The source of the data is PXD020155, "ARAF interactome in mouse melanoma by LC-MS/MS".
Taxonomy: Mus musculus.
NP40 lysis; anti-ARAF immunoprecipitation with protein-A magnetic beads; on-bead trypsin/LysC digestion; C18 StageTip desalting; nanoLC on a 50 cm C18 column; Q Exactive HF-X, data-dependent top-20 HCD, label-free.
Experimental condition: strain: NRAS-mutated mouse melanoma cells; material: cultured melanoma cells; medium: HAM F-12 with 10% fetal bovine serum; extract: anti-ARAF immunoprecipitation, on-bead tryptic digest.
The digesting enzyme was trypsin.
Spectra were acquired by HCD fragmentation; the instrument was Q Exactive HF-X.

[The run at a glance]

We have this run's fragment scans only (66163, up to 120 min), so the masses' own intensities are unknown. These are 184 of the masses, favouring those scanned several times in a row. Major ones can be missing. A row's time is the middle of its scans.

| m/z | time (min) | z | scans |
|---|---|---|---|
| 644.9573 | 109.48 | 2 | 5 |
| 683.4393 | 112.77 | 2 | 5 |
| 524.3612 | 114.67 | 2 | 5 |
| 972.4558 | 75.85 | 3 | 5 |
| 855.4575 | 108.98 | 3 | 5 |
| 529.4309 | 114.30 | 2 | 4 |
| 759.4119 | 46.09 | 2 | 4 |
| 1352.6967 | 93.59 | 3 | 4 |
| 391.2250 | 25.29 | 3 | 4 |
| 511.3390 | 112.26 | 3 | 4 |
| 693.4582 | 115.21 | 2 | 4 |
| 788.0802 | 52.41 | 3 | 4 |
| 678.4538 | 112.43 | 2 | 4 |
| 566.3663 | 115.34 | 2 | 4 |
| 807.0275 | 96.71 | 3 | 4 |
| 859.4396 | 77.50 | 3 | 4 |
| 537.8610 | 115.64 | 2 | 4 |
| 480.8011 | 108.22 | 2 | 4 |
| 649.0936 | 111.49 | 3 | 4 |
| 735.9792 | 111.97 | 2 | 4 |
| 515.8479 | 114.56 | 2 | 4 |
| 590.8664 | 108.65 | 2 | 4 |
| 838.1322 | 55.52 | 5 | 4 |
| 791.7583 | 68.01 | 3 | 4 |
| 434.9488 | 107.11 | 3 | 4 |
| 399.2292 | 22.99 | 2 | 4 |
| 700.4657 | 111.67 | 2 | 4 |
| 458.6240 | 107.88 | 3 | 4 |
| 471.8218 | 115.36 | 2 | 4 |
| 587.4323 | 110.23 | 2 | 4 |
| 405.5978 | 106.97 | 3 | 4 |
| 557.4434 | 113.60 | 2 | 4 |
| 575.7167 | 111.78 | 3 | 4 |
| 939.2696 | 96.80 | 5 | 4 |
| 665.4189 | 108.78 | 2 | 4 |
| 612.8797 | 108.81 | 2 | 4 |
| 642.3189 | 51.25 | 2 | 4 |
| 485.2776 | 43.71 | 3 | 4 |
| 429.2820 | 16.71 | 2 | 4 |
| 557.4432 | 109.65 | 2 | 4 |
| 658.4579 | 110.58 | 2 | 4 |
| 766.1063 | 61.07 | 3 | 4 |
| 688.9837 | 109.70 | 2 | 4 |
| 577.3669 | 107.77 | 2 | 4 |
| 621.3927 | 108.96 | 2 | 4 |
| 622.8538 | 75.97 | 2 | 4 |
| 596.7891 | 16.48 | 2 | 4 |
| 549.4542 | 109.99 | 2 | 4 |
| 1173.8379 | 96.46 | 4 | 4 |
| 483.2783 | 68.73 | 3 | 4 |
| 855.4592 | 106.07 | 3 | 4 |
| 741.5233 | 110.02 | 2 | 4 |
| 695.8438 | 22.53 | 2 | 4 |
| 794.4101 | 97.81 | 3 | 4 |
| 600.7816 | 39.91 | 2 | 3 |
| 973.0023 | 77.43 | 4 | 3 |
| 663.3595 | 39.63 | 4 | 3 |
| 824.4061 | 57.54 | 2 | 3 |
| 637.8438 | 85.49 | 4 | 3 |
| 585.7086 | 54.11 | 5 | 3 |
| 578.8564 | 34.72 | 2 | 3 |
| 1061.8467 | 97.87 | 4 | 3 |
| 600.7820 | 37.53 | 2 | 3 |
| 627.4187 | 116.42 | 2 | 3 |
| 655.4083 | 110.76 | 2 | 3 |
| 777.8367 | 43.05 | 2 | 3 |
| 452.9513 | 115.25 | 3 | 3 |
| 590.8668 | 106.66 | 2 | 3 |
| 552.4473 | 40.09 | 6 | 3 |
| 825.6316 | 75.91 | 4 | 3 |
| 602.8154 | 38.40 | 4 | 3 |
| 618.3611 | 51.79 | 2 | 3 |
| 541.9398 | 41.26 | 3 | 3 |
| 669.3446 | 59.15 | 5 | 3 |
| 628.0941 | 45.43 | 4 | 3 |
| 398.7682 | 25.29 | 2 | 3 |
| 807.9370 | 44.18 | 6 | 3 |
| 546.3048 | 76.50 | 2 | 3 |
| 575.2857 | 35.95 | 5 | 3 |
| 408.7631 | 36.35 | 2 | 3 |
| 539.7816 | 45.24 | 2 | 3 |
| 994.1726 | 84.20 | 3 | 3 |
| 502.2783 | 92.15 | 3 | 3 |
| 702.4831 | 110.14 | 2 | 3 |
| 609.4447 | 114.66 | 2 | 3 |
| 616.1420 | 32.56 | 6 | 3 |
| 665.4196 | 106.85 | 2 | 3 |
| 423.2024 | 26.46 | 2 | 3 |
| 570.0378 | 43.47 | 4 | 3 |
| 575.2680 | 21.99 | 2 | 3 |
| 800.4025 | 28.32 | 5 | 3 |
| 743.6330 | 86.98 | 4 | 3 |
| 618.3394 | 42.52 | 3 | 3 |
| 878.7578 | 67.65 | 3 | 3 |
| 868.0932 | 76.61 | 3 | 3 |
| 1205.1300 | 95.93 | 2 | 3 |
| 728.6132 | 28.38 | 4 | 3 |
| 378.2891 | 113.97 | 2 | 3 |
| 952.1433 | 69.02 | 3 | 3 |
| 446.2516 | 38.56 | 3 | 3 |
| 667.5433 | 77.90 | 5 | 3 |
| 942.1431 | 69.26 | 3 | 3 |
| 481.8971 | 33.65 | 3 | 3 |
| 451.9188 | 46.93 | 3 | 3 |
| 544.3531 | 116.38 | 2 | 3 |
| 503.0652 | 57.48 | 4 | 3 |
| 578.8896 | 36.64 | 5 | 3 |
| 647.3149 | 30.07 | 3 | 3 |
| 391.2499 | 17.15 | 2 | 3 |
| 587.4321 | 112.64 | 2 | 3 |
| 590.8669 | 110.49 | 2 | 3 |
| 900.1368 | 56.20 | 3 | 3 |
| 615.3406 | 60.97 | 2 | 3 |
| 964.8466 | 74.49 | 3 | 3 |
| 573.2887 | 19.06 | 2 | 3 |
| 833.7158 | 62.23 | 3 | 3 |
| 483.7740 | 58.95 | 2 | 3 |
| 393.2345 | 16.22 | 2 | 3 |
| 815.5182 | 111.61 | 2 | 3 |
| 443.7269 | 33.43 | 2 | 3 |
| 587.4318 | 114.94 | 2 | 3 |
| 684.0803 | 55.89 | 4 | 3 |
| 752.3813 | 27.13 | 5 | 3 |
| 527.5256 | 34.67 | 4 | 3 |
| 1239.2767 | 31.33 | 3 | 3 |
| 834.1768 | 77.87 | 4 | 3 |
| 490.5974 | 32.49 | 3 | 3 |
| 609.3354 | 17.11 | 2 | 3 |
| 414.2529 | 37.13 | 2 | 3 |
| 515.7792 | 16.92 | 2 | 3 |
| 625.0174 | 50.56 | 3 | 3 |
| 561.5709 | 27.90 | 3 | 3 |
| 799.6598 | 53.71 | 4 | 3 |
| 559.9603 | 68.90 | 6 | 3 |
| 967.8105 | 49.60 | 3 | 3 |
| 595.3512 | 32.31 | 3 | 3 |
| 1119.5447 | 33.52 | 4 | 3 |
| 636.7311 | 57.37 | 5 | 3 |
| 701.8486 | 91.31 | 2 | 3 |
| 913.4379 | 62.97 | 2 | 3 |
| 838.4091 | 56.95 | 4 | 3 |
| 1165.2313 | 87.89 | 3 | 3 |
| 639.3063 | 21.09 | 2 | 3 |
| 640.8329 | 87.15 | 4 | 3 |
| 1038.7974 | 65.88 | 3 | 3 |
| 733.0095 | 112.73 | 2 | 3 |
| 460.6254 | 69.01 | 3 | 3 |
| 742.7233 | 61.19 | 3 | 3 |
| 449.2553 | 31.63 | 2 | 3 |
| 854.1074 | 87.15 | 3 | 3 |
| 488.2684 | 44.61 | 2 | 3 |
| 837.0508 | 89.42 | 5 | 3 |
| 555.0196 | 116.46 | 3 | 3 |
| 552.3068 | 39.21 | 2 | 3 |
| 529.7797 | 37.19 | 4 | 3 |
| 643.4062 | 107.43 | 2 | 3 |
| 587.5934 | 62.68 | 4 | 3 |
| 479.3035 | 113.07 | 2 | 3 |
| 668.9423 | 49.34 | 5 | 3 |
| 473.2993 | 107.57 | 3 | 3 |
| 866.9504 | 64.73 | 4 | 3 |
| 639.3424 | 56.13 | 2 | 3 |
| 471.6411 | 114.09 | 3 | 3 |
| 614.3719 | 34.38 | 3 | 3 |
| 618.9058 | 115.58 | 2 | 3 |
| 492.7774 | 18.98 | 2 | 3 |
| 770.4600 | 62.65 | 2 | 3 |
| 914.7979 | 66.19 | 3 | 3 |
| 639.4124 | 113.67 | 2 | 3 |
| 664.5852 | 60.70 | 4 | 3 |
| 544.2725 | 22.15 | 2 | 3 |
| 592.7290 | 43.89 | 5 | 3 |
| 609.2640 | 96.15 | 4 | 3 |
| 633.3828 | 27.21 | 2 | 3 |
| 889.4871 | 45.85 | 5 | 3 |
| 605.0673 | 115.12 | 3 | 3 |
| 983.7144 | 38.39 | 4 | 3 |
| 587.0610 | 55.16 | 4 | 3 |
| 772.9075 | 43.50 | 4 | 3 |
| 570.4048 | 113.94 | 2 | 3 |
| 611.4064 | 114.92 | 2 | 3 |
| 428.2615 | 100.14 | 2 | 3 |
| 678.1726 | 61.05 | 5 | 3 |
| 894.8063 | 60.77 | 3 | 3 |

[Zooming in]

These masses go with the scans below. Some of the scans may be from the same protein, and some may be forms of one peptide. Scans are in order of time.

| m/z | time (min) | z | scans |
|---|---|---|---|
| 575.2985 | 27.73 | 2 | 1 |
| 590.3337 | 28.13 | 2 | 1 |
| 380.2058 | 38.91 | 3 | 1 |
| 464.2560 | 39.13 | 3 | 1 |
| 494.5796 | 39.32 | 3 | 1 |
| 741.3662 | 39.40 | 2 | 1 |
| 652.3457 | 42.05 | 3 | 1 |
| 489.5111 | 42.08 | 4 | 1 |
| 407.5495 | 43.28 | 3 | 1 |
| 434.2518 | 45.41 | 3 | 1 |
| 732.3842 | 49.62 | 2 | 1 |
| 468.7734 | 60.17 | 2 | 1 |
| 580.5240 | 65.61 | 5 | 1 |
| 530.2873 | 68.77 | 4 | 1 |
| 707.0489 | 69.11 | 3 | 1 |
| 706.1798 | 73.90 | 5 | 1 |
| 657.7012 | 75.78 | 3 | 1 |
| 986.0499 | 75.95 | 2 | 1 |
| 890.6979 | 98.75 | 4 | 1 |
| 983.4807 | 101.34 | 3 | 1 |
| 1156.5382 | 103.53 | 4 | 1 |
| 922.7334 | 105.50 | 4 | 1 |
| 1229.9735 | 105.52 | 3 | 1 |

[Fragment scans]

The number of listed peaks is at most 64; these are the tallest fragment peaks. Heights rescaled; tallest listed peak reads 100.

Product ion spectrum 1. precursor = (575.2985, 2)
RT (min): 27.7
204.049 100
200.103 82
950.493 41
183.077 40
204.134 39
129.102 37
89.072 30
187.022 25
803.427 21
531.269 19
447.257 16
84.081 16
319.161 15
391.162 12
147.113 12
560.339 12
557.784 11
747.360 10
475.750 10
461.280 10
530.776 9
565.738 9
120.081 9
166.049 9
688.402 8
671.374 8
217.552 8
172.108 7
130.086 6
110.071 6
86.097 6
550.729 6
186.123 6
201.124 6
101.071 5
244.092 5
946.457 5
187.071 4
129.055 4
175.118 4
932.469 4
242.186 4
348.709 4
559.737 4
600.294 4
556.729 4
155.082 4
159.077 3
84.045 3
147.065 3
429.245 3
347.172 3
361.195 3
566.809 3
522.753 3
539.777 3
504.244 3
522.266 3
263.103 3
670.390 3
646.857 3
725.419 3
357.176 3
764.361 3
Suggested sequence: AQFDQLKDGK (firm)
Source protein: Plectin (Plec, Q9QXS1)
Explained peaks:
| m/z | ion |
|---|---|
| 84.045 | imm Q-NH3 |
| 84.081 | imm K-NH3 |
| 86.097 | imm L/I |
| 101.071 | imm Q |
| 120.081 | imm F |
| 129.102 | y1-H2O |
| 130.086 | y1-NH3 |
| 147.113 | y1 |
| 172.108 | a2 |
| 183.077 | b2-NH3 |
| 186.123 | y2-H2O |
| 200.103 | b2 |
| 204.134 | y2 |
| 242.186 | internal-LK |
| 244.092 | internal-DQ |
| 263.103 | internal-FD |
| 319.161 | y3 |
| 347.172 | b3 |
| 357.176 | internal-DQL |
| 391.162 | internal-QFD |
| 429.245 | y4-H2O |
| 447.257 | y4 |
| 475.750 | y8²⁺ |
| 504.244 | internal-FDQL |
| 530.776 | y9-H2O²⁺ |
| 531.269 | y9-NH3²⁺ |
| 539.777 | y9²⁺ |
| 560.339 | y5 |
| 670.390 | y6-H2O |
| 671.374 | y6-NH3 |
| 688.402 | y6 |
| 803.427 | y7 |
| 946.457 | b8 |
| 950.493 | y8 |

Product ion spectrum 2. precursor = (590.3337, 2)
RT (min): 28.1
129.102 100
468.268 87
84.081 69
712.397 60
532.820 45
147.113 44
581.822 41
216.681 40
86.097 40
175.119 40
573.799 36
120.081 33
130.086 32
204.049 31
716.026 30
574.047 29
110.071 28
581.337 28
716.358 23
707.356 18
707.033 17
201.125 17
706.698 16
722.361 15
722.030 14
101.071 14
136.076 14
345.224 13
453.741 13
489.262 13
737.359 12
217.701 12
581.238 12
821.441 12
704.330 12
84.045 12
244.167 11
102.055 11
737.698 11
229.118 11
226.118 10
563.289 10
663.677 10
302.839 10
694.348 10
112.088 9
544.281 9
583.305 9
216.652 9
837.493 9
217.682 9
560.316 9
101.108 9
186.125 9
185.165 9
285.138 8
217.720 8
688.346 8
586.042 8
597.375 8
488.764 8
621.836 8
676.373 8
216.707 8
Suggested sequence: DLIVRDHGVR (firm)
Source protein: Plectin (Plec, Q9QXS1)
Explained peaks:
| m/z | ion |
|---|---|
| 86.097 | imm L/I |
| 110.071 | imm H |
| 112.088 | imm R-NH3 |
| 175.119 | y1 |
| 201.125 | a2 |
| 229.118 | b2 |
| 453.741 | b8²⁺ |
| 468.268 | y4 |
| 532.820 | y9²⁺ |
| 581.337 | parent-H2O²⁺ |
| 581.822 | parent-NH3²⁺ |
| 583.305 | y5 |
| 597.375 | b5 |
| 712.397 | b6 |
| 722.361 | y6-NH3 |
| 821.441 | y7-NH3 |

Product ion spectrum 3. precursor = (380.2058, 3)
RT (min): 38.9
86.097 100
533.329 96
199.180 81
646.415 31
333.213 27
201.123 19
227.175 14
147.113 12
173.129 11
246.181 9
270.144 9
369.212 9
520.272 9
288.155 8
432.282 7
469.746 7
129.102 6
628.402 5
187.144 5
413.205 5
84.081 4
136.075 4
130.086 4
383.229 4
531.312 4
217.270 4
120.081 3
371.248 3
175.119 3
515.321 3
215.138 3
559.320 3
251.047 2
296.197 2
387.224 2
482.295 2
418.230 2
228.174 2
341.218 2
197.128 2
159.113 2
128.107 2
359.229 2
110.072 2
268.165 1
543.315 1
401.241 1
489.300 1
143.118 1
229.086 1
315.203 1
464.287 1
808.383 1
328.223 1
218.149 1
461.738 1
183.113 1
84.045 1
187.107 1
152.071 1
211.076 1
Suggested sequence: VTIYEAMRR (firm)
Source protein: Plectin (Plec, Q9QXS1)
Explained peaks:
| m/z | ion |
|---|---|
| 84.045 | imm E-H2O |
| 86.097 | imm L/I |
| 136.075 | imm Y |
| 173.129 | a2 |
| 175.119 | y1 |
| 183.113 | b2-H2O |
| 201.123 | b2 |
| 296.197 | b3-H2O |
| 413.205 | y6²⁺ |
| 469.746 | y7²⁺ |
| 520.272 | y8²⁺ |
| 808.383 | b7 |

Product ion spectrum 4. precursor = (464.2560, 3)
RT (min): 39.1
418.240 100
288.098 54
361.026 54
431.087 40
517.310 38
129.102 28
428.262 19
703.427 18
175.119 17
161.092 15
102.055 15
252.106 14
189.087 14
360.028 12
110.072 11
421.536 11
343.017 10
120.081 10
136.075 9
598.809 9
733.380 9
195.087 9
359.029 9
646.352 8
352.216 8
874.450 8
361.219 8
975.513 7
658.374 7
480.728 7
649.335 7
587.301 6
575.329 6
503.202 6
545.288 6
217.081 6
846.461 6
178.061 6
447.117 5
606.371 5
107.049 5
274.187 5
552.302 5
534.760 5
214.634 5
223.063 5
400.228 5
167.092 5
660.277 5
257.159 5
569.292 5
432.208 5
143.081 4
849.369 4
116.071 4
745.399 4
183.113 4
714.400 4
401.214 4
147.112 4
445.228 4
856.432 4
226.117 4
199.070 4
Suggested sequence: TSVKELSEVGSVR (firm)
Source protein: Plectin (Plec, Q9QXS1)
Explained peaks:
| m/z | ion |
|---|---|
| 102.055 | imm E |
| 161.092 | a2 |
| 175.119 | y1 |
| 189.087 | b2 |
| 257.159 | y2-NH3 |
| 274.187 | y2 |
| 361.219 | y3 |
| 400.228 | y4-H2O |
| 401.214 | y4-NH3 |
| 418.240 | y4 |
| 517.310 | y5 |
| 545.288 | b5 |
| 552.302 | y10²⁺ |
| 646.352 | y6 |
| 658.374 | b6 |
| 733.380 | y7 |
| 745.399 | b7 |
| 846.461 | y8 |
| 856.432 | b8-H2O |
| 874.450 | b8 |
| 975.513 | y9 |

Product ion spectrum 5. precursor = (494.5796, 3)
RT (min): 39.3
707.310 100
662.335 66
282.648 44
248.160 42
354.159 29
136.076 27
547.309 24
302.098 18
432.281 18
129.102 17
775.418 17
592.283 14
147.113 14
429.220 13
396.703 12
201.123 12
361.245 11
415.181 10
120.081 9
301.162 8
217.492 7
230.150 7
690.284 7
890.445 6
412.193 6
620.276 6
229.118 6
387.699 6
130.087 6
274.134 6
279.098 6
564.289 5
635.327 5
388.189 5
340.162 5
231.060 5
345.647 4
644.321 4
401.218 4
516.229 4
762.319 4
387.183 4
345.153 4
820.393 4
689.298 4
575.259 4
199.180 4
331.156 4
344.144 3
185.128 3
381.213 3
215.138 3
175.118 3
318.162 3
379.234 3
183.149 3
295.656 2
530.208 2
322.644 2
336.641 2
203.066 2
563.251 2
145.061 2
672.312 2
Suggested sequence: SGRQYDIDDAITK (firm)
Source protein: Plectin (Plec, Q9QXS1)
Explained peaks:
| m/z | ion |
|---|---|
| 129.102 | y1-H2O |
| 130.087 | y1-NH3 |
| 136.076 | imm Y |
| 145.061 | b2 |
| 147.113 | y1 |
| 185.128 | internal-AI |
| 201.123 | internal-DI-CO |
| 203.066 | internal-DD-CO |
| 215.138 | internal-IT |
| 229.118 | internal-DI |
| 230.150 | y2-H2O |
| 231.060 | internal-DD |
| 248.160 | y2 |
| 279.098 | internal-YD |
| 301.162 | b3 |
| 302.098 | internal-DDA |
| 344.144 | internal-DID |
| 345.153 | b6-H2O²⁺ |
| 345.647 | b6-NH3²⁺ |
| 354.159 | b6²⁺ |
| 361.245 | y3 |
| 412.193 | b4-NH3 |
| 415.181 | internal-IDDA |
| 429.220 | b4 |
| 432.281 | y4 |
| 547.309 | y5 |
| 564.289 | a5 |
| 575.259 | b5-NH3 |
| 592.283 | b5 |
| 644.321 | y6-H2O |
| 662.335 | y6 |
| 689.298 | b6-H2O |
| 690.284 | b6-NH3 |
| 707.310 | b6 |
| 775.418 | y7 |
| 820.393 | b7 |
| 890.445 | y8 |

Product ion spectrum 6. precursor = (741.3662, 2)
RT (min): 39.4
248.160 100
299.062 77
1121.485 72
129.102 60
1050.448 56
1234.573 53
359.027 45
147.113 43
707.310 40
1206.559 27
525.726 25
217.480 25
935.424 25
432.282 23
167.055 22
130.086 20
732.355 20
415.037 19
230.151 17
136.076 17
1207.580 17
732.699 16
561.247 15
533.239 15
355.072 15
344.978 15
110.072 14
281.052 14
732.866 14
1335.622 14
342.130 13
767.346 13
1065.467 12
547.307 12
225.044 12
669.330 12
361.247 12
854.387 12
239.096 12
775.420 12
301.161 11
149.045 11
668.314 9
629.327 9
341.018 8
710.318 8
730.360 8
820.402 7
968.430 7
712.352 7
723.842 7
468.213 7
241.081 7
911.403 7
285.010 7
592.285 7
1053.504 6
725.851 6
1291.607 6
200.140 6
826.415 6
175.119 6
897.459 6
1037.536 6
Same neutral mass as scan 5, at another charge and at about the same time. Shared peaks include scan 5's b6, b7, y1, y2, y3, y4, y5 and y7.
Suggested sequence: SGRQYDIDDAITK (firm)
Source protein: Plectin (Plec, Q9QXS1)
Explained peaks:
| m/z | ion |
|---|---|
| 129.102 | y1-H2O |
| 130.086 | y1-NH3 |
| 136.076 | imm Y |
| 147.113 | y1 |
| 230.151 | y2-H2O |
| 248.160 | y2 |
| 301.161 | b3 |
| 361.247 | y3 |
| 432.282 | y4 |
| 468.213 | b8²⁺ |
| 525.726 | b9²⁺ |
| 547.307 | y5 |
| 561.247 | b10²⁺ |
| 592.285 | b5 |
| 668.314 | b12²⁺ |
| 669.330 | y11²⁺ |
| 707.310 | b6 |
| 732.355 | parent-H2O²⁺ |
| 775.420 | y7 |
| 820.402 | b7 |
| 935.424 | b8 |
| 1050.448 | b9 |
| 1053.504 | y9 |
| 1121.485 | b10 |
| 1234.573 | b11 |
| 1335.622 | b12 |

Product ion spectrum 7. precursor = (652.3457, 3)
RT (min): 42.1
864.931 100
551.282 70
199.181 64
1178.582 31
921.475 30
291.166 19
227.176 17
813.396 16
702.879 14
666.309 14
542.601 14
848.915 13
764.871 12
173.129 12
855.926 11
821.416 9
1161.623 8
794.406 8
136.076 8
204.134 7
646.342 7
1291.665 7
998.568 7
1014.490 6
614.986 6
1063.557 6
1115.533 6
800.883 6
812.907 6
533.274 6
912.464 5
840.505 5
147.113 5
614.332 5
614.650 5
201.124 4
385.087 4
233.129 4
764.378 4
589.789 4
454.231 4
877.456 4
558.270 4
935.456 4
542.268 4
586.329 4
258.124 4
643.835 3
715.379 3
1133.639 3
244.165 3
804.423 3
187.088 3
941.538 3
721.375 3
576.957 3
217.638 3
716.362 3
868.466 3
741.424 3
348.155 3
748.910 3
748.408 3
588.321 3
Suggested sequence: LLSAERAVTGYKDPYSGK (firm)
Source protein: Plectin (Plec, Q9QXS1)
Explained peaks:
| m/z | ion |
|---|---|
| 136.076 | imm Y |
| 147.113 | y1 |
| 173.129 | internal-LS-CO |
| 199.181 | a2 |
| 201.124 | internal-LS |
| 204.134 | y2 |
| 227.176 | b2 |
| 291.166 | y3 |
| 348.155 | internal-PYS |
| 454.231 | y4 |
| 533.274 | y5-H2O |
| 551.282 | y5 |
| 558.270 | y10²⁺ |
| 576.957 | y16³⁺ |
| 614.650 | y17³⁺ |
| 614.986 | y17³⁺ M+1 |
| 646.342 | parent-H2O³⁺ |
| 666.309 | y6 |
| 702.879 | b13²⁺ |
| 721.375 | y13²⁺ |
| 741.424 | b7 |
| 794.406 | y7 |
| 812.907 | y15-NH3²⁺ |
| 821.416 | y15²⁺ |
| 855.926 | y16-H2O²⁺ |
| 864.931 | y16²⁺ |
| 912.464 | y17-H2O²⁺ |
| 921.475 | y17²⁺ |
| 941.538 | b9 |
| 998.568 | b10 |
| 1014.490 | y9 |
| 1115.533 | y10 |
| 1161.623 | b11 |

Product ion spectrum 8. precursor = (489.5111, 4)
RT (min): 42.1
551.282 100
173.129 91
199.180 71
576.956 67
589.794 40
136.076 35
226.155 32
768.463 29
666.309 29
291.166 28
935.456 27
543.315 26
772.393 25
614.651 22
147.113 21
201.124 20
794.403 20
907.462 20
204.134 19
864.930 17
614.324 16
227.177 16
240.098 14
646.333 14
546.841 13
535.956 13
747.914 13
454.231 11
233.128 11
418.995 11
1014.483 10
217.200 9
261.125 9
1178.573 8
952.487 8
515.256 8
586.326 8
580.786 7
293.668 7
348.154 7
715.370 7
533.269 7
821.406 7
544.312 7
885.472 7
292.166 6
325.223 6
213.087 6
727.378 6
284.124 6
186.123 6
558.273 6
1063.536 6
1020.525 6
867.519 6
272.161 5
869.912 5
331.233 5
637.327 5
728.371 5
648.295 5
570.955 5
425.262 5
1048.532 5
The same neutral mass as scan 7, at another charge and at about the same time. Shared peaks include scan 7's y5, y6, y7, y9, y10²⁺, y16²⁺, y16³⁺ and y17³⁺.
Suggested sequence: LLSAERAVTGYKDPYSGK (firm)
Source protein: Plectin (Plec, Q9QXS1)
Explained peaks:
| m/z | ion |
|---|---|
| 136.076 | imm Y |
| 147.113 | y1 |
| 173.129 | internal-LS-CO |
| 186.123 | y2-H2O |
| 199.180 | a2 |
| 201.124 | internal-LS |
| 204.134 | y2 |
| 213.087 | internal-DP |
| 227.177 | b2 |
| 233.128 | internal-PY-CO |
| 261.125 | internal-PY |
| 272.161 | internal-LSA |
| 291.166 | y3 |
| 292.166 | internal-YK |
| 348.154 | internal-PYS |
| 454.231 | y4 |
| 533.269 | y5-H2O |
| 551.282 | y5 |
| 558.273 | y10²⁺ |
| 576.956 | y16³⁺ |
| 614.651 | y17³⁺ |
| 648.295 | y6-H2O |
| 666.309 | y6 |
| 794.403 | y7 |
| 864.930 | y16²⁺ |
| 1014.483 | y9 |

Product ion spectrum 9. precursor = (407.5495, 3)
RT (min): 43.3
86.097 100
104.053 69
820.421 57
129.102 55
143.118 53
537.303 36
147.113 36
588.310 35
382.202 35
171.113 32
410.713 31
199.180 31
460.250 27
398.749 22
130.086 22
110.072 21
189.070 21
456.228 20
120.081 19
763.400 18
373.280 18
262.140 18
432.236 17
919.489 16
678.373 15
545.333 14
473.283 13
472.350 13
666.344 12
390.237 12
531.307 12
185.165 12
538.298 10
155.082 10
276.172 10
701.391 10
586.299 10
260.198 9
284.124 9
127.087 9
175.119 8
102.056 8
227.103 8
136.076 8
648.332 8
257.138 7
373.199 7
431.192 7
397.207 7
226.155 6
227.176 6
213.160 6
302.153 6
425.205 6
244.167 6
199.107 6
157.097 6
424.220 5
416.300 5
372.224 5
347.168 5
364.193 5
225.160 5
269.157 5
Suggested sequence: MGIVGPEFKDK (firm)
Source protein: Plectin (Plec, Q9QXS1)
Explained peaks:
| m/z | ion |
|---|---|
| 86.097 | imm L/I |
| 102.056 | imm E |
| 104.053 | imm M |
| 120.081 | imm F |
| 127.087 | internal-GP-CO |
| 129.102 | y1-H2O |
| 130.086 | y1-NH3 |
| 143.118 | internal-GI-CO |
| 147.113 | y1 |
| 155.082 | internal-GP |
| 157.097 | internal-VG |
| 171.113 | internal-GI |
| 185.165 | internal-IV-CO |
| 189.070 | b2 |
| 199.107 | internal-PE-CO |
| 213.160 | internal-IV |
| 227.103 | internal-PE |
| 262.140 | y2 |
| 269.157 | y4²⁺ |
| 276.172 | internal-FK |
| 284.124 | internal-GPE |
| 302.153 | b3 |
| 372.224 | y3-H2O |
| 373.199 | y6-H2O²⁺ |
| 382.202 | y6²⁺ |
| 390.237 | y3 |
| 410.713 | y7²⁺ |
| 431.192 | internal-GPEF |
| 460.250 | y8²⁺ |
| 537.303 | y4 |
| 648.332 | y5-H2O |
| 666.344 | y5 |
| 763.400 | y6 |
| 820.421 | y7 |
| 919.489 | y8 |

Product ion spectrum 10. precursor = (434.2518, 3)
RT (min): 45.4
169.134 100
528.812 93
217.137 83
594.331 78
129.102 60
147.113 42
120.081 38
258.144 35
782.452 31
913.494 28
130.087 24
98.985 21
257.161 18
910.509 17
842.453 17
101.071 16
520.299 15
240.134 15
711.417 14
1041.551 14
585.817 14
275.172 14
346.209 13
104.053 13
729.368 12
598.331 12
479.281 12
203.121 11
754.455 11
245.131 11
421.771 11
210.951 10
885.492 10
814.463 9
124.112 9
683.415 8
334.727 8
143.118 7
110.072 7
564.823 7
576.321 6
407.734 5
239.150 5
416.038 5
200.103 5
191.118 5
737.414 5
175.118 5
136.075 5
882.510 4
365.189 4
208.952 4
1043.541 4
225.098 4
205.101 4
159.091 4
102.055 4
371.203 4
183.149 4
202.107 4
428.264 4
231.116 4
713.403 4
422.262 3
Suggested sequence: IMVDRINLAQK (firm)
Source protein: Plectin (Plec, Q9QXS1)
Explained peaks:
| m/z | ion |
|---|---|
| 101.071 | imm Q |
| 104.053 | imm M |
| 129.102 | y1-H2O |
| 130.087 | y1-NH3 |
| 147.113 | y1 |
| 200.103 | internal-AQ |
| 203.121 | internal-MV-CO |
| 217.137 | a2 |
| 231.116 | internal-MV |
| 245.131 | b2 |
| 257.161 | y2-H2O |
| 258.144 | y2-NH3 |
| 275.172 | y2 |
| 346.209 | y3 |
| 371.203 | internal-VDR |
| 479.281 | y8²⁺ |
| 520.299 | y9-NH3²⁺ |
| 528.812 | y9²⁺ |
| 585.817 | y10-NH3²⁺ |
| 594.331 | y10²⁺ |
| 814.463 | a7 |
| 842.453 | b7 |

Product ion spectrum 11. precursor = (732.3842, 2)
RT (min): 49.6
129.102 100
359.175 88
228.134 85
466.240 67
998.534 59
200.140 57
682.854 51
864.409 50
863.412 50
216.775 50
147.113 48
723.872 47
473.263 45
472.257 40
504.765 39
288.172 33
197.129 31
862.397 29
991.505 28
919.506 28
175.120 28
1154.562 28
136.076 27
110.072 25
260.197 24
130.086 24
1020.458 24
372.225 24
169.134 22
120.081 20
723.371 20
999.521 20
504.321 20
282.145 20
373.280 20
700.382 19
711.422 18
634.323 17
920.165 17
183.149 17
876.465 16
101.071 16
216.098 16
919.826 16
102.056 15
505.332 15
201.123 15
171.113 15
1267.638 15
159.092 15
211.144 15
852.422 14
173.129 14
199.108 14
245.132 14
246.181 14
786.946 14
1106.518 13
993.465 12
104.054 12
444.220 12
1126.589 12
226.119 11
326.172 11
Suggested sequence: NLIDRSALDQYR (firm)
Source protein: Plectin (Plec, Q9QXS1)
Explained peaks:
| m/z | ion |
|---|---|
| 101.071 | imm Q |
| 136.076 | imm Y |
| 175.120 | y1 |
| 200.140 | a2 |
| 228.134 | b2 |
| 466.240 | y3 |
| 504.765 | y8²⁺ |
| 723.371 | parent-H2O²⁺ |
| 723.872 | parent-NH3²⁺ |
| 852.422 | y7 |
| 991.505 | y8-NH3 |
| 998.534 | b9 |
| 1106.518 | y9-NH3 |
| 1126.589 | b10 |

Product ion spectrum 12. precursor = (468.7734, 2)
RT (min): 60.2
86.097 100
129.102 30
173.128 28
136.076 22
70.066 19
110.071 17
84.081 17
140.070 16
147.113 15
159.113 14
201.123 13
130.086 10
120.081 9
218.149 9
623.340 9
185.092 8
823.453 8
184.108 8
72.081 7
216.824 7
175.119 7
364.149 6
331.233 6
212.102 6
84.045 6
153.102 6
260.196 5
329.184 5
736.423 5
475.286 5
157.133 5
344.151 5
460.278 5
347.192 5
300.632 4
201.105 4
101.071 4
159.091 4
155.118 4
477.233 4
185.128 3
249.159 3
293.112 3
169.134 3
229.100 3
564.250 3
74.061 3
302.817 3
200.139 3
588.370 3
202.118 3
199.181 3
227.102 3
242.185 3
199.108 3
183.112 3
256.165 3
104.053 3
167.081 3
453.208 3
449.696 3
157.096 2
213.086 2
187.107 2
Suggested sequence: LSIYEALK (firm)
Source protein: Plectin (Plec, Q9QXS1)
Explained peaks:
| m/z | ion |
|---|---|
| 84.045 | imm E-H2O |
| 84.081 | imm K-NH3 |
| 86.097 | imm L/I |
| 129.102 | y1-H2O |
| 130.086 | y1-NH3 |
| 136.076 | imm Y |
| 147.113 | y1 |
| 157.133 | internal-AL-CO |
| 173.128 | a2 |
| 183.112 | b2-H2O |
| 185.128 | internal-AL |
| 201.123 | b2 |
| 242.185 | y2-H2O |
| 260.196 | y2 |
| 293.112 | internal-YE |
| 331.233 | y3 |
| 364.149 | internal-YEA |
| 460.278 | y4 |
| 477.233 | internal-IYEA |
| 623.340 | y5 |
| 736.423 | y6 |
| 823.453 | y7 |

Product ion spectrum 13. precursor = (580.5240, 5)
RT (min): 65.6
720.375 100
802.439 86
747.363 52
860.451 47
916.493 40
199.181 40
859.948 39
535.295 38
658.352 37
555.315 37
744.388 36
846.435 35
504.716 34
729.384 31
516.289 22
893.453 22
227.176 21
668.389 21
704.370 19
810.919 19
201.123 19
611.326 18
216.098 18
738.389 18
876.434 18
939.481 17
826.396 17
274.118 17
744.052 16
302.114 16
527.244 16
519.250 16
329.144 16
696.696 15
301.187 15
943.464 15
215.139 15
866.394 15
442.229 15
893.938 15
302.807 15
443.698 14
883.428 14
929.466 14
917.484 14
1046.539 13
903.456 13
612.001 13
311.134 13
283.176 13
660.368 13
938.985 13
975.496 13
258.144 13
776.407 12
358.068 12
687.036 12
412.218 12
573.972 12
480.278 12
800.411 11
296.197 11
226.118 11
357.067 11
Suggested sequence: LLEAQIATGGIIDPVHSHRVPVDVAYK (good)
Source protein: Plectin (Plec, Q9QXS1)
Explained peaks:
| m/z | ion |
|---|---|
| 199.181 | a2 |
| 216.098 | internal-TGG |
| 227.176 | b2 |
| 296.197 | internal-VPV |
| 311.134 | internal-EAQ-H2O |
| 329.144 | internal-EAQ |
| 442.229 | internal-LEAQ |
| 480.278 | y4 |
| 535.295 | y14³⁺ |
| 555.315 | b5 |
| 611.326 | y16³⁺ |
| 668.389 | b6 |
| 687.036 | y19³⁺ |
| 704.370 | y12²⁺ |
| 744.388 | y21³⁺ |
| 802.439 | y14²⁺ |
| 859.948 | y15²⁺ |
| 860.451 | y15²⁺ M+1 |
| 916.493 | y16²⁺ |

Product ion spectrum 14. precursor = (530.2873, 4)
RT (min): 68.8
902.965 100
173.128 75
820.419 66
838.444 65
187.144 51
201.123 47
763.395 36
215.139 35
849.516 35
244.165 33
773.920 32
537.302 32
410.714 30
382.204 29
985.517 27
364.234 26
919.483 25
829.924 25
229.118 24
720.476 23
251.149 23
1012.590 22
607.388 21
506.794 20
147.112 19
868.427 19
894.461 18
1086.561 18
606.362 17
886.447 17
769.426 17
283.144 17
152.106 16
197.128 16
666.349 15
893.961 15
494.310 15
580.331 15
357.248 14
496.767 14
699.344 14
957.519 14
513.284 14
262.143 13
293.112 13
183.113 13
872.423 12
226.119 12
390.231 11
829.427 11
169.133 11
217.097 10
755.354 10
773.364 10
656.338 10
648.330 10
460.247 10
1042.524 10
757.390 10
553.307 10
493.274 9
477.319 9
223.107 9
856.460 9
Compared with scan 9, the neutral mass is about 897.49 Da heavier. The peaks in common include that scan's y4, y5, y6, y6²⁺, y7, y7²⁺, y8 and y8²⁺. Shifted by that mass: that scan's b2 to 1086.561 (b10 here).
Suggested sequence: LTVEEAVRMGIVGPEFKDK (firm)
Source protein: Plectin (Plec, Q9QXS1)
Explained peaks:
| m/z | ion |
|---|---|
| 147.112 | y1 |
| 173.128 | internal-TV-CO |
| 183.113 | internal-TV-H2O |
| 187.144 | a2 |
| 197.128 | b2-H2O |
| 201.123 | internal-TV |
| 215.139 | b2 |
| 229.118 | internal-VE |
| 262.143 | y2 |
| 382.204 | y6²⁺ |
| 390.231 | y3 |
| 410.714 | y7²⁺ |
| 460.247 | y8²⁺ |
| 537.302 | y4 |
| 648.330 | y5-H2O |
| 666.349 | y5 |
| 763.395 | y6 |
| 773.920 | y14²⁺ |
| 820.419 | y7 |
| 829.924 | y15-NH3²⁺ |
| 838.444 | y15²⁺ |
| 893.961 | y16-H2O²⁺ |
| 894.461 | y16-NH3²⁺ |
| 902.965 | y16²⁺ |
| 919.483 | y8 |
| 1086.561 | b10 |

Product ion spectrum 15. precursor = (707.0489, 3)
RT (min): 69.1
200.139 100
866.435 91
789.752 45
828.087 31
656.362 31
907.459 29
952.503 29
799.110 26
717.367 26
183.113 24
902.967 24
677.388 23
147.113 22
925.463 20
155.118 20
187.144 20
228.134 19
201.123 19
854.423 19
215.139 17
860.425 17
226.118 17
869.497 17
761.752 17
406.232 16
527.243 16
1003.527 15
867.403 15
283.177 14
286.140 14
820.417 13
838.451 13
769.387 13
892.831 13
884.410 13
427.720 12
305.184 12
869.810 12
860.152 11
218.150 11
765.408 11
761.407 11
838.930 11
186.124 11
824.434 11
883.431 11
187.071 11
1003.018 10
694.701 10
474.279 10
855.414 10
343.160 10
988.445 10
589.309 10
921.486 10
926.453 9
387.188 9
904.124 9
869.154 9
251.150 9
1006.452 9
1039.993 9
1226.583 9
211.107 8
Suggested sequence: LTVEEAVRMGIVGPEFKDK with an M+1 precursor (good)
Source protein: Plectin (Plec, Q9QXS1)
Explained peaks:
| m/z | ion |
|---|---|
| 147.113 | y1 |
| 187.144 | a2 |
| 215.139 | b2 |
| 765.408 | y14-NH3²⁺ |
| 820.417 | y7 |
| 838.451 | y15²⁺ |
| 902.967 | y16²⁺ |
| 952.503 | y17²⁺ |
| 1003.018 | y18²⁺ |
| 1003.527 | y18²⁺ M+1 |

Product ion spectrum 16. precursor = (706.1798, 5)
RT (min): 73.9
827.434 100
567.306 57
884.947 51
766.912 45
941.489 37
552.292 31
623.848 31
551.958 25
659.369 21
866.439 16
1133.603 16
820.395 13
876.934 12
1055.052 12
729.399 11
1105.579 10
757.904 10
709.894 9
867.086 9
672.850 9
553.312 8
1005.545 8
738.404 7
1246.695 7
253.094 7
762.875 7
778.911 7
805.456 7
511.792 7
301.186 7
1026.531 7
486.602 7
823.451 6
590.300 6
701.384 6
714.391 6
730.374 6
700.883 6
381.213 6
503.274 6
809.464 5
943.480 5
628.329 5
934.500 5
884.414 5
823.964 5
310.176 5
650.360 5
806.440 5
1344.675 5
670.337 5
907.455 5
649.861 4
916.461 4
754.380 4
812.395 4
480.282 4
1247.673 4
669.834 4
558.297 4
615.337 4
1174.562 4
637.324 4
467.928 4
Suggested sequence: DHGIRLLEAQIATGGIIDPEESHRLPVEVAYK (firm)
Source protein: Plectin (Plec, Q9QXS1)
Explained peaks:
| m/z | ion |
|---|---|
| 253.094 | b2 |
| 310.176 | y2 |
| 381.213 | y3 |
| 480.282 | y4 |
| 503.274 | b9²⁺ |
| 551.958 | y14³⁺ |
| 552.292 | y14³⁺ M+1 |
| 558.297 | b10-H2O²⁺ |
| 567.306 | b10²⁺ |
| 590.300 | y15³⁺ |
| 615.337 | b11-NH3²⁺ |
| 623.848 | b11²⁺ |
| 649.861 | y11²⁺ |
| 650.360 | b12-H2O²⁺ |
| 659.369 | b12²⁺ |
| 700.883 | b13-H2O²⁺ |
| 701.384 | b13-NH3²⁺ |
| 709.894 | b13²⁺ |
| 714.391 | y12²⁺ |
| 729.399 | b14-H2O²⁺ |
| 738.404 | b14²⁺ |
| 757.904 | b15-H2O²⁺ |
| 766.912 | b15²⁺ |
| 778.911 | y13²⁺ |
| 805.456 | b7 |
| 823.451 | b16²⁺ |
| 827.434 | y14²⁺ |
| 884.947 | y15²⁺ |
| 934.500 | b8 |
| 941.489 | y16²⁺ |
| 1005.545 | b9 |
| 1026.531 | y18²⁺ |
| 1055.052 | y19²⁺ |
| 1105.579 | y20²⁺ |
| 1133.603 | b10 |
| 1246.695 | b11 |

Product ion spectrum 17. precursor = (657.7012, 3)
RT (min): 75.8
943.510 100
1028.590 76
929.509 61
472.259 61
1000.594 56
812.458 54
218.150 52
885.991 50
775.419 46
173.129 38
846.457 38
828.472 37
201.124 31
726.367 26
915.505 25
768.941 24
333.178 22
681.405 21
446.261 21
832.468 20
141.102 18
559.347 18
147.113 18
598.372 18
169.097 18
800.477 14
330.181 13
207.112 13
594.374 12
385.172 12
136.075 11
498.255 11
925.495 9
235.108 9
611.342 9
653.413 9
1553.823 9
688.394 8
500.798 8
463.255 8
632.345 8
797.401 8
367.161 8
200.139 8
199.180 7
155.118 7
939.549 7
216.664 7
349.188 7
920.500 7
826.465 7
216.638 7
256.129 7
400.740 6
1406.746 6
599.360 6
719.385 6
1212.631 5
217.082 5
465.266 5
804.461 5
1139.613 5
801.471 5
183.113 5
Suggested sequence: LSFSGLRAPVPASELLDAK (firm)
Source protein: Plectin (Plec, Q9QXS1)
Explained peaks:
| m/z | ion |
|---|---|
| 141.102 | internal-AP-CO |
| 147.113 | y1 |
| 169.097 | internal-AP |
| 173.129 | a2 |
| 183.113 | b2-H2O |
| 200.139 | y2-H2O |
| 201.124 | b2 |
| 207.112 | internal-SF-CO |
| 217.082 | internal-SE |
| 218.150 | y2 |
| 235.108 | internal-SF |
| 256.129 | internal-PAS |
| 330.181 | b3-H2O |
| 333.178 | y3 |
| 385.172 | internal-PASE |
| 446.261 | y4 |
| 463.255 | y9-H2O²⁺ |
| 465.266 | b9²⁺ |
| 472.259 | y9²⁺ |
| 498.255 | internal-PASEL |
| 559.347 | y5 |
| 611.342 | internal-PASELL |
| 688.394 | y6 |
| 768.941 | y15²⁺ |
| 775.419 | y7 |
| 812.458 | y16²⁺ |
| 832.468 | b8 |
| 846.457 | y8 |
| 885.991 | y17²⁺ |
| 920.500 | y18-H2O²⁺ |
| 925.495 | y9-H2O |
| 943.510 | y9 |
| 1000.594 | a10 |
| 1028.590 | b10 |

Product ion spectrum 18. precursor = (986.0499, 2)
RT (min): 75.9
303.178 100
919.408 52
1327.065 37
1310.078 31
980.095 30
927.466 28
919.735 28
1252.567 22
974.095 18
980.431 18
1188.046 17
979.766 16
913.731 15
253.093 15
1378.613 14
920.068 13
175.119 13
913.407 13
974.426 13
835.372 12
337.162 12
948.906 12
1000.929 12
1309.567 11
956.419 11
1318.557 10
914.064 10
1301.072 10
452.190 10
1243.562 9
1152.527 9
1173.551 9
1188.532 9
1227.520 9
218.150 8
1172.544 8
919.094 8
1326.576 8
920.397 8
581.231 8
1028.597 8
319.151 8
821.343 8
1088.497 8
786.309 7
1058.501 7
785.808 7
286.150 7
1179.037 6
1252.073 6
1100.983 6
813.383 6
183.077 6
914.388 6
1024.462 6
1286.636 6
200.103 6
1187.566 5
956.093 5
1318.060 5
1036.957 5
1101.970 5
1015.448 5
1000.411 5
Suggested sequence: LSFSGLRAPVPASELLDAK (tentative)
Source protein: Plectin (Plec, Q9QXS1), if the peptide is right
Explained peaks:
| m/z | ion |
|---|---|
| 218.150 | y2 |
| 1028.597 | b10 |

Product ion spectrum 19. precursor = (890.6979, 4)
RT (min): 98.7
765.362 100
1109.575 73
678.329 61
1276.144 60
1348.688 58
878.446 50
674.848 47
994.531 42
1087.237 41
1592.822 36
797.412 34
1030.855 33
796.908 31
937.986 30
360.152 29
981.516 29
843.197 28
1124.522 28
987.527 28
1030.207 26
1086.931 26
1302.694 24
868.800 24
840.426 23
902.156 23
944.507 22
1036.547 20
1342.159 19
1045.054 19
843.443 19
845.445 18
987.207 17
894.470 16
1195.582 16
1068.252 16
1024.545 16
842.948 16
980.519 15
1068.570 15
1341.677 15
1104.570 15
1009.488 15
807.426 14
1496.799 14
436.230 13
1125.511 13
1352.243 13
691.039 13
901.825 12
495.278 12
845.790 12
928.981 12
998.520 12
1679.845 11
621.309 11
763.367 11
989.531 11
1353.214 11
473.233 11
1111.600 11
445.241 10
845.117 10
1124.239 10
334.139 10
Suggested sequence: NLIDRSALDQYRAGTLSITEFADMLSGNAGGFR (good)
Source protein: Plectin (Plec, Q9QXS1)
Explained peaks:
| m/z | ion |
|---|---|
| 334.139 | internal-FAD |
| 436.230 | y4 |
| 621.309 | y6 |
| 678.329 | y7 |
| 765.362 | y8 |
| 878.446 | y9 |
| 894.470 | b16²⁺ |
| 928.981 | b17-H2O²⁺ |
| 937.986 | b17²⁺ |
| 980.519 | b9-H2O |
| 994.531 | b18²⁺ |
| 998.520 | b9 |
| 1009.488 | y10 |
| 1036.547 | b19-NH3²⁺ |
| 1045.054 | b19²⁺ |
| 1109.575 | b20²⁺ |
| 1124.522 | y11 |
| 1276.144 | b23²⁺ |

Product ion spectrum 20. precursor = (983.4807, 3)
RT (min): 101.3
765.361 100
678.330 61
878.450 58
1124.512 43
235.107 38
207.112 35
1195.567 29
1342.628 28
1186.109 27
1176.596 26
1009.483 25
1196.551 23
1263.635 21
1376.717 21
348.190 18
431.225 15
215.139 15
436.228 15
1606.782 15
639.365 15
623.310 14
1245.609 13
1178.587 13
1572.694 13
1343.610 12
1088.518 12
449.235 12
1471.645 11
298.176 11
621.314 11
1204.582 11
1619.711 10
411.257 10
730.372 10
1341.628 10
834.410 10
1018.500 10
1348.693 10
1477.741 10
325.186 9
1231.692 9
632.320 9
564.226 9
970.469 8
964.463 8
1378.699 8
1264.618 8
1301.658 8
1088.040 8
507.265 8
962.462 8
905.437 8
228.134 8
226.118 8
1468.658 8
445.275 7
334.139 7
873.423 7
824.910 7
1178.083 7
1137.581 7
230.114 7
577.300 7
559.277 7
Relative to scan 19, the neutral mass is about 611.34 Da lighter. Recurring here: scan 19's y4, y6, y7, y8, y9, y10 and y11. Shifted by that mass, divided by the ion's charge: that scan's b17²⁺ to 632.320 (b12²⁺ here), b23²⁺ to 970.469 (b18²⁺ here).
Suggested sequence: SALDQYRAGTLSITEFADMLSGNAGGFR (firm)
Source protein: Plectin (Plec, Q9QXS1)
Explained peaks:
| m/z | ion |
|---|---|
| 215.139 | internal-TL |
| 230.114 | internal-AGT |
| 334.139 | internal-FAD |
| 436.228 | y4 |
| 507.265 | y5 |
| 621.314 | y6 |
| 623.310 | b12-H2O²⁺ |
| 632.320 | b12²⁺ |
| 678.330 | y7 |
| 730.372 | b14-H2O²⁺ |
| 765.361 | y8 |
| 834.410 | b7 |
| 878.450 | y9 |
| 905.437 | b8 |
| 962.462 | b9 |
| 970.469 | b18²⁺ |
| 1009.483 | y10 |
| 1124.512 | y11 |
| 1176.596 | b11 |
| 1195.567 | y12 |
| 1245.609 | b12-H2O |
| 1263.635 | b12 |
| 1342.628 | y13 |
| 1376.717 | b13 |
| 1471.645 | y14 |
| 1477.741 | b14 |
| 1572.694 | y15 |
| 1606.782 | b15 |

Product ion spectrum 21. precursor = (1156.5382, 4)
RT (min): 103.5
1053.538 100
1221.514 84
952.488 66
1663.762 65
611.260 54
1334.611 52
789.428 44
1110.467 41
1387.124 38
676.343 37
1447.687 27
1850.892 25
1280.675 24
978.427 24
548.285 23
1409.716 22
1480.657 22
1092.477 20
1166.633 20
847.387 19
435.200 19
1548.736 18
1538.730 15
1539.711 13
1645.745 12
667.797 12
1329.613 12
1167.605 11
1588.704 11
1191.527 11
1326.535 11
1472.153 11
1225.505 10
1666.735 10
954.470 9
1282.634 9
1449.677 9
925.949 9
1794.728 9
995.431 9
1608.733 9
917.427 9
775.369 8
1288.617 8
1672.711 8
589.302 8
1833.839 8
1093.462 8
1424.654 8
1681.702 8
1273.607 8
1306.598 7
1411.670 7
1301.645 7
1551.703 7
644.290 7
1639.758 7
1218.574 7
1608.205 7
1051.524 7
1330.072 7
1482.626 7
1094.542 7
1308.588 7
Suggested sequence: RGLFDEEMNEILTDPSDDTKGFFDPNTEENLTYLQLMER (firm)
Source protein: Plectin (Plec, Q9QXS1)
Explained peaks:
| m/z | ion |
|---|---|
| 435.200 | y3 |
| 548.285 | y4 |
| 589.302 | b5 |
| 611.260 | b10²⁺ |
| 644.290 | internal-PSDDTK |
| 667.797 | b11²⁺ |
| 676.343 | y5 |
| 789.428 | y6 |
| 847.387 | b7 |
| 917.427 | y15-NH3²⁺ |
| 925.949 | y15²⁺ |
| 952.488 | y7 |
| 978.427 | b8 |
| 995.431 | b26³⁺ |
| 1053.538 | y8 |
| 1092.477 | b9 |
| 1166.633 | y9 |
| 1221.514 | b10 |
| 1273.607 | y21²⁺ |
| 1280.675 | y10 |
| 1306.598 | a11 |
| 1329.613 | b23²⁺ |
| 1334.611 | b11 |
| 1387.124 | b24²⁺ |
| 1409.716 | y11 |
| 1447.687 | b12 |
| 1472.153 | y25-NH3²⁺ |
| 1480.657 | y25²⁺ |
| 1538.730 | y12 |
| 1548.736 | b13 |
| 1588.704 | y27²⁺ |
| 1645.745 | b14-H2O |
| 1663.762 | b14 |
| 1833.839 | y15-NH3 |
| 1850.892 | y15 |

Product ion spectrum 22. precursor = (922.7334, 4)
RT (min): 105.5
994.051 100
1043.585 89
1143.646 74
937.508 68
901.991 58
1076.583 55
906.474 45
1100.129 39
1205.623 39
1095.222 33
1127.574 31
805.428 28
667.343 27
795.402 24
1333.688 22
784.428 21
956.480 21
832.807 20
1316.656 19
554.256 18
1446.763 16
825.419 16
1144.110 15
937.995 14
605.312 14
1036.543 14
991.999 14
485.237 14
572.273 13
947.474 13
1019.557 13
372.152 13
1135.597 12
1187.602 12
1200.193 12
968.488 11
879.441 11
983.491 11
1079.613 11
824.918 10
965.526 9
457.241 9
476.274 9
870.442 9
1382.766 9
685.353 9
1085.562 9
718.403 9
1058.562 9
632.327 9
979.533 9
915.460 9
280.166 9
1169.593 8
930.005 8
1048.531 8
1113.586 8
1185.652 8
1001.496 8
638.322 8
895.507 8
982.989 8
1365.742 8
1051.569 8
Suggested sequence: QITVEELVRSQVMDEATALQLQEGLTSIEEVTK (good)
Source protein: Plectin (Plec, Q9QXS1)
Explained peaks:
| m/z | ion |
|---|---|
| 476.274 | y4 |
| 605.312 | y5 |
| 667.343 | y12²⁺ |
| 718.403 | y6 |
| 805.428 | y7 |
| 870.442 | b15-H2O²⁺ |
| 879.441 | b15²⁺ |
| 906.474 | y8 |
| 956.480 | b17-H2O²⁺ |
| 991.999 | b18-H2O²⁺ |
| 1019.557 | y9 |
| 1048.531 | b19-H2O²⁺ |
| 1051.569 | b9-NH3 |
| 1058.562 | y10-H2O |
| 1076.583 | y10 |
| 1169.593 | b21-NH3²⁺ |
| 1187.602 | y11-H2O |
| 1205.623 | y11 |
| 1316.656 | y12-NH3 |
| 1333.688 | y12 |
| 1365.742 | b12-NH3 |
| 1382.766 | b12 |
| 1446.763 | y13 |

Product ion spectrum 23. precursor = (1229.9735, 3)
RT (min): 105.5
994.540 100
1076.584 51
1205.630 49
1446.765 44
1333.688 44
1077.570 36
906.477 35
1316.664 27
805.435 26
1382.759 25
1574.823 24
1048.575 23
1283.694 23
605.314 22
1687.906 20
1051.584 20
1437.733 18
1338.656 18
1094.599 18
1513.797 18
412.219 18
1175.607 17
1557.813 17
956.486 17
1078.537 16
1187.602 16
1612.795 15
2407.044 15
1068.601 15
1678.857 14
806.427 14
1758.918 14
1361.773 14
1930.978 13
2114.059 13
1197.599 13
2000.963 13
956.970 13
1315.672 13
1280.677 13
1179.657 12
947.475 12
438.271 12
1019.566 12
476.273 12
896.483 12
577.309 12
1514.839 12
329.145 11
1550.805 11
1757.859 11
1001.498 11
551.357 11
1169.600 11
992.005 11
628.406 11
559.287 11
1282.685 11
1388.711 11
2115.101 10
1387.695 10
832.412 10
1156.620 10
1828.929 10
The same neutral mass as scan 22, in a different charge state and at about the same time. The peaks in common include that scan's y5, y7, y8, y9, y10, y11, y12 and y13.
Suggested sequence: QITVEELVRSQVMDEATALQLQEGLTSIEEVTK (firm)
Source protein: Plectin (Plec, Q9QXS1)
Explained peaks:
| m/z | ion |
|---|---|
| 476.273 | y4 |
| 605.314 | y5 |
| 805.435 | y7 |
| 906.477 | y8 |
| 956.486 | b17-H2O²⁺ |
| 956.970 | b17-NH3²⁺ |
| 992.005 | b18-H2O²⁺ |
| 1019.566 | y9 |
| 1051.584 | b9-NH3 |
| 1068.601 | b9 |
| 1076.584 | y10 |
| 1169.600 | b21-NH3²⁺ |
| 1187.602 | y11-H2O |
| 1205.630 | y11 |
| 1283.694 | b11 |
| 1315.672 | y12-H2O |
| 1316.664 | y12-NH3 |
| 1333.688 | y12 |
| 1382.759 | b12 |
| 1388.711 | y25²⁺ |
| 1446.765 | y13 |
| 1513.797 | b13 |
| 1550.805 | y28-NH3²⁺ |
| 1557.813 | y14-NH3 |
| 1574.823 | y14 |
| 1687.906 | y15 |
| 1757.859 | b15 |
| 1758.918 | y16 |
| 1828.929 | b16 |
| 2000.963 | b18 |
| 2114.059 | b19 |

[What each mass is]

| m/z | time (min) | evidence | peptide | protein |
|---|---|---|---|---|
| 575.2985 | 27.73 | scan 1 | AQFDQLKDGK | Plec |
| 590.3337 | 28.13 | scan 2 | DLIVRDHGVR | Plec |
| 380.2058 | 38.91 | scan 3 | VTIYEAMRR | Plec |
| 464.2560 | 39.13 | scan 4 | TSVKELSEVGSVR | Plec |
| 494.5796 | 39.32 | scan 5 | SGRQYDIDDAITK | Plec |
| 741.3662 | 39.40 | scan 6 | SGRQYDIDDAITK | Plec |
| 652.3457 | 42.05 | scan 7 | LLSAERAVTGYKDPYSGK | Plec |
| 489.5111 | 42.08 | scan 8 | LLSAERAVTGYKDPYSGK | Plec |
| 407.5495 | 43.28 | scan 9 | MGIVGPEFKDK | Plec |
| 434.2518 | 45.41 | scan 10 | IMVDRINLAQK | Plec |
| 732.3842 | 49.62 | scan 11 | NLIDRSALDQYR | Plec |
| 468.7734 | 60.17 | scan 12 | LSIYEALK | Plec |
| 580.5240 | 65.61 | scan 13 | LLEAQIATGGIIDPVHSHRVPVDVAYK | Plec |
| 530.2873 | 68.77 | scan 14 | LTVEEAVRMGIVGPEFKDK | Plec |
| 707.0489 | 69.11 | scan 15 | LTVEEAVRMGIVGPEFKDK with an M+1 precursor | Plec |
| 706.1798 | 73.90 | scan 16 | DHGIRLLEAQIATGGIIDPEESHRLPVEVAYK | Plec |
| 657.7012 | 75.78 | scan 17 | LSFSGLRAPVPASELLDAK | Plec |
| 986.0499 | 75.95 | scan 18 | LSFSGLRAPVPASELLDAK (uncertain) | Plec, if the peptide is right |
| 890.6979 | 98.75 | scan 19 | NLIDRSALDQYRAGTLSITEFADMLSGNAGGFR | Plec |
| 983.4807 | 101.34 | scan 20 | SALDQYRAGTLSITEFADMLSGNAGGFR | Plec |
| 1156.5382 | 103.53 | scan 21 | RGLFDEEMNEILTDPSDDTKGFFDPNTEENLTYLQLMER | Plec |
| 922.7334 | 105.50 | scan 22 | QITVEELVRSQVMDEATALQLQEGLTSIEEVTK | Plec |
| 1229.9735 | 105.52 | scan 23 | QITVEELVRSQVMDEATALQLQEGLTSIEEVTK | Plec |

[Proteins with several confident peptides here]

- Scans 1, 2, 3, 4, 5, 6, 7, 8, 9, 10, 11, 12, 13, 14, 15, 16, 17, 19, 20, 21, 22 and 23: 18 peptides of Plectin (Plec, Q9QXS1). These scans cover residues 2939-2975, 3182-3189, 3447-3465, 3470-3492, 3513-3521, 4035-4067, 4129-4165, 4181-4251, 4343-4388 and 4488-4498 of its 4691 residues. Scan 18 may belong here too.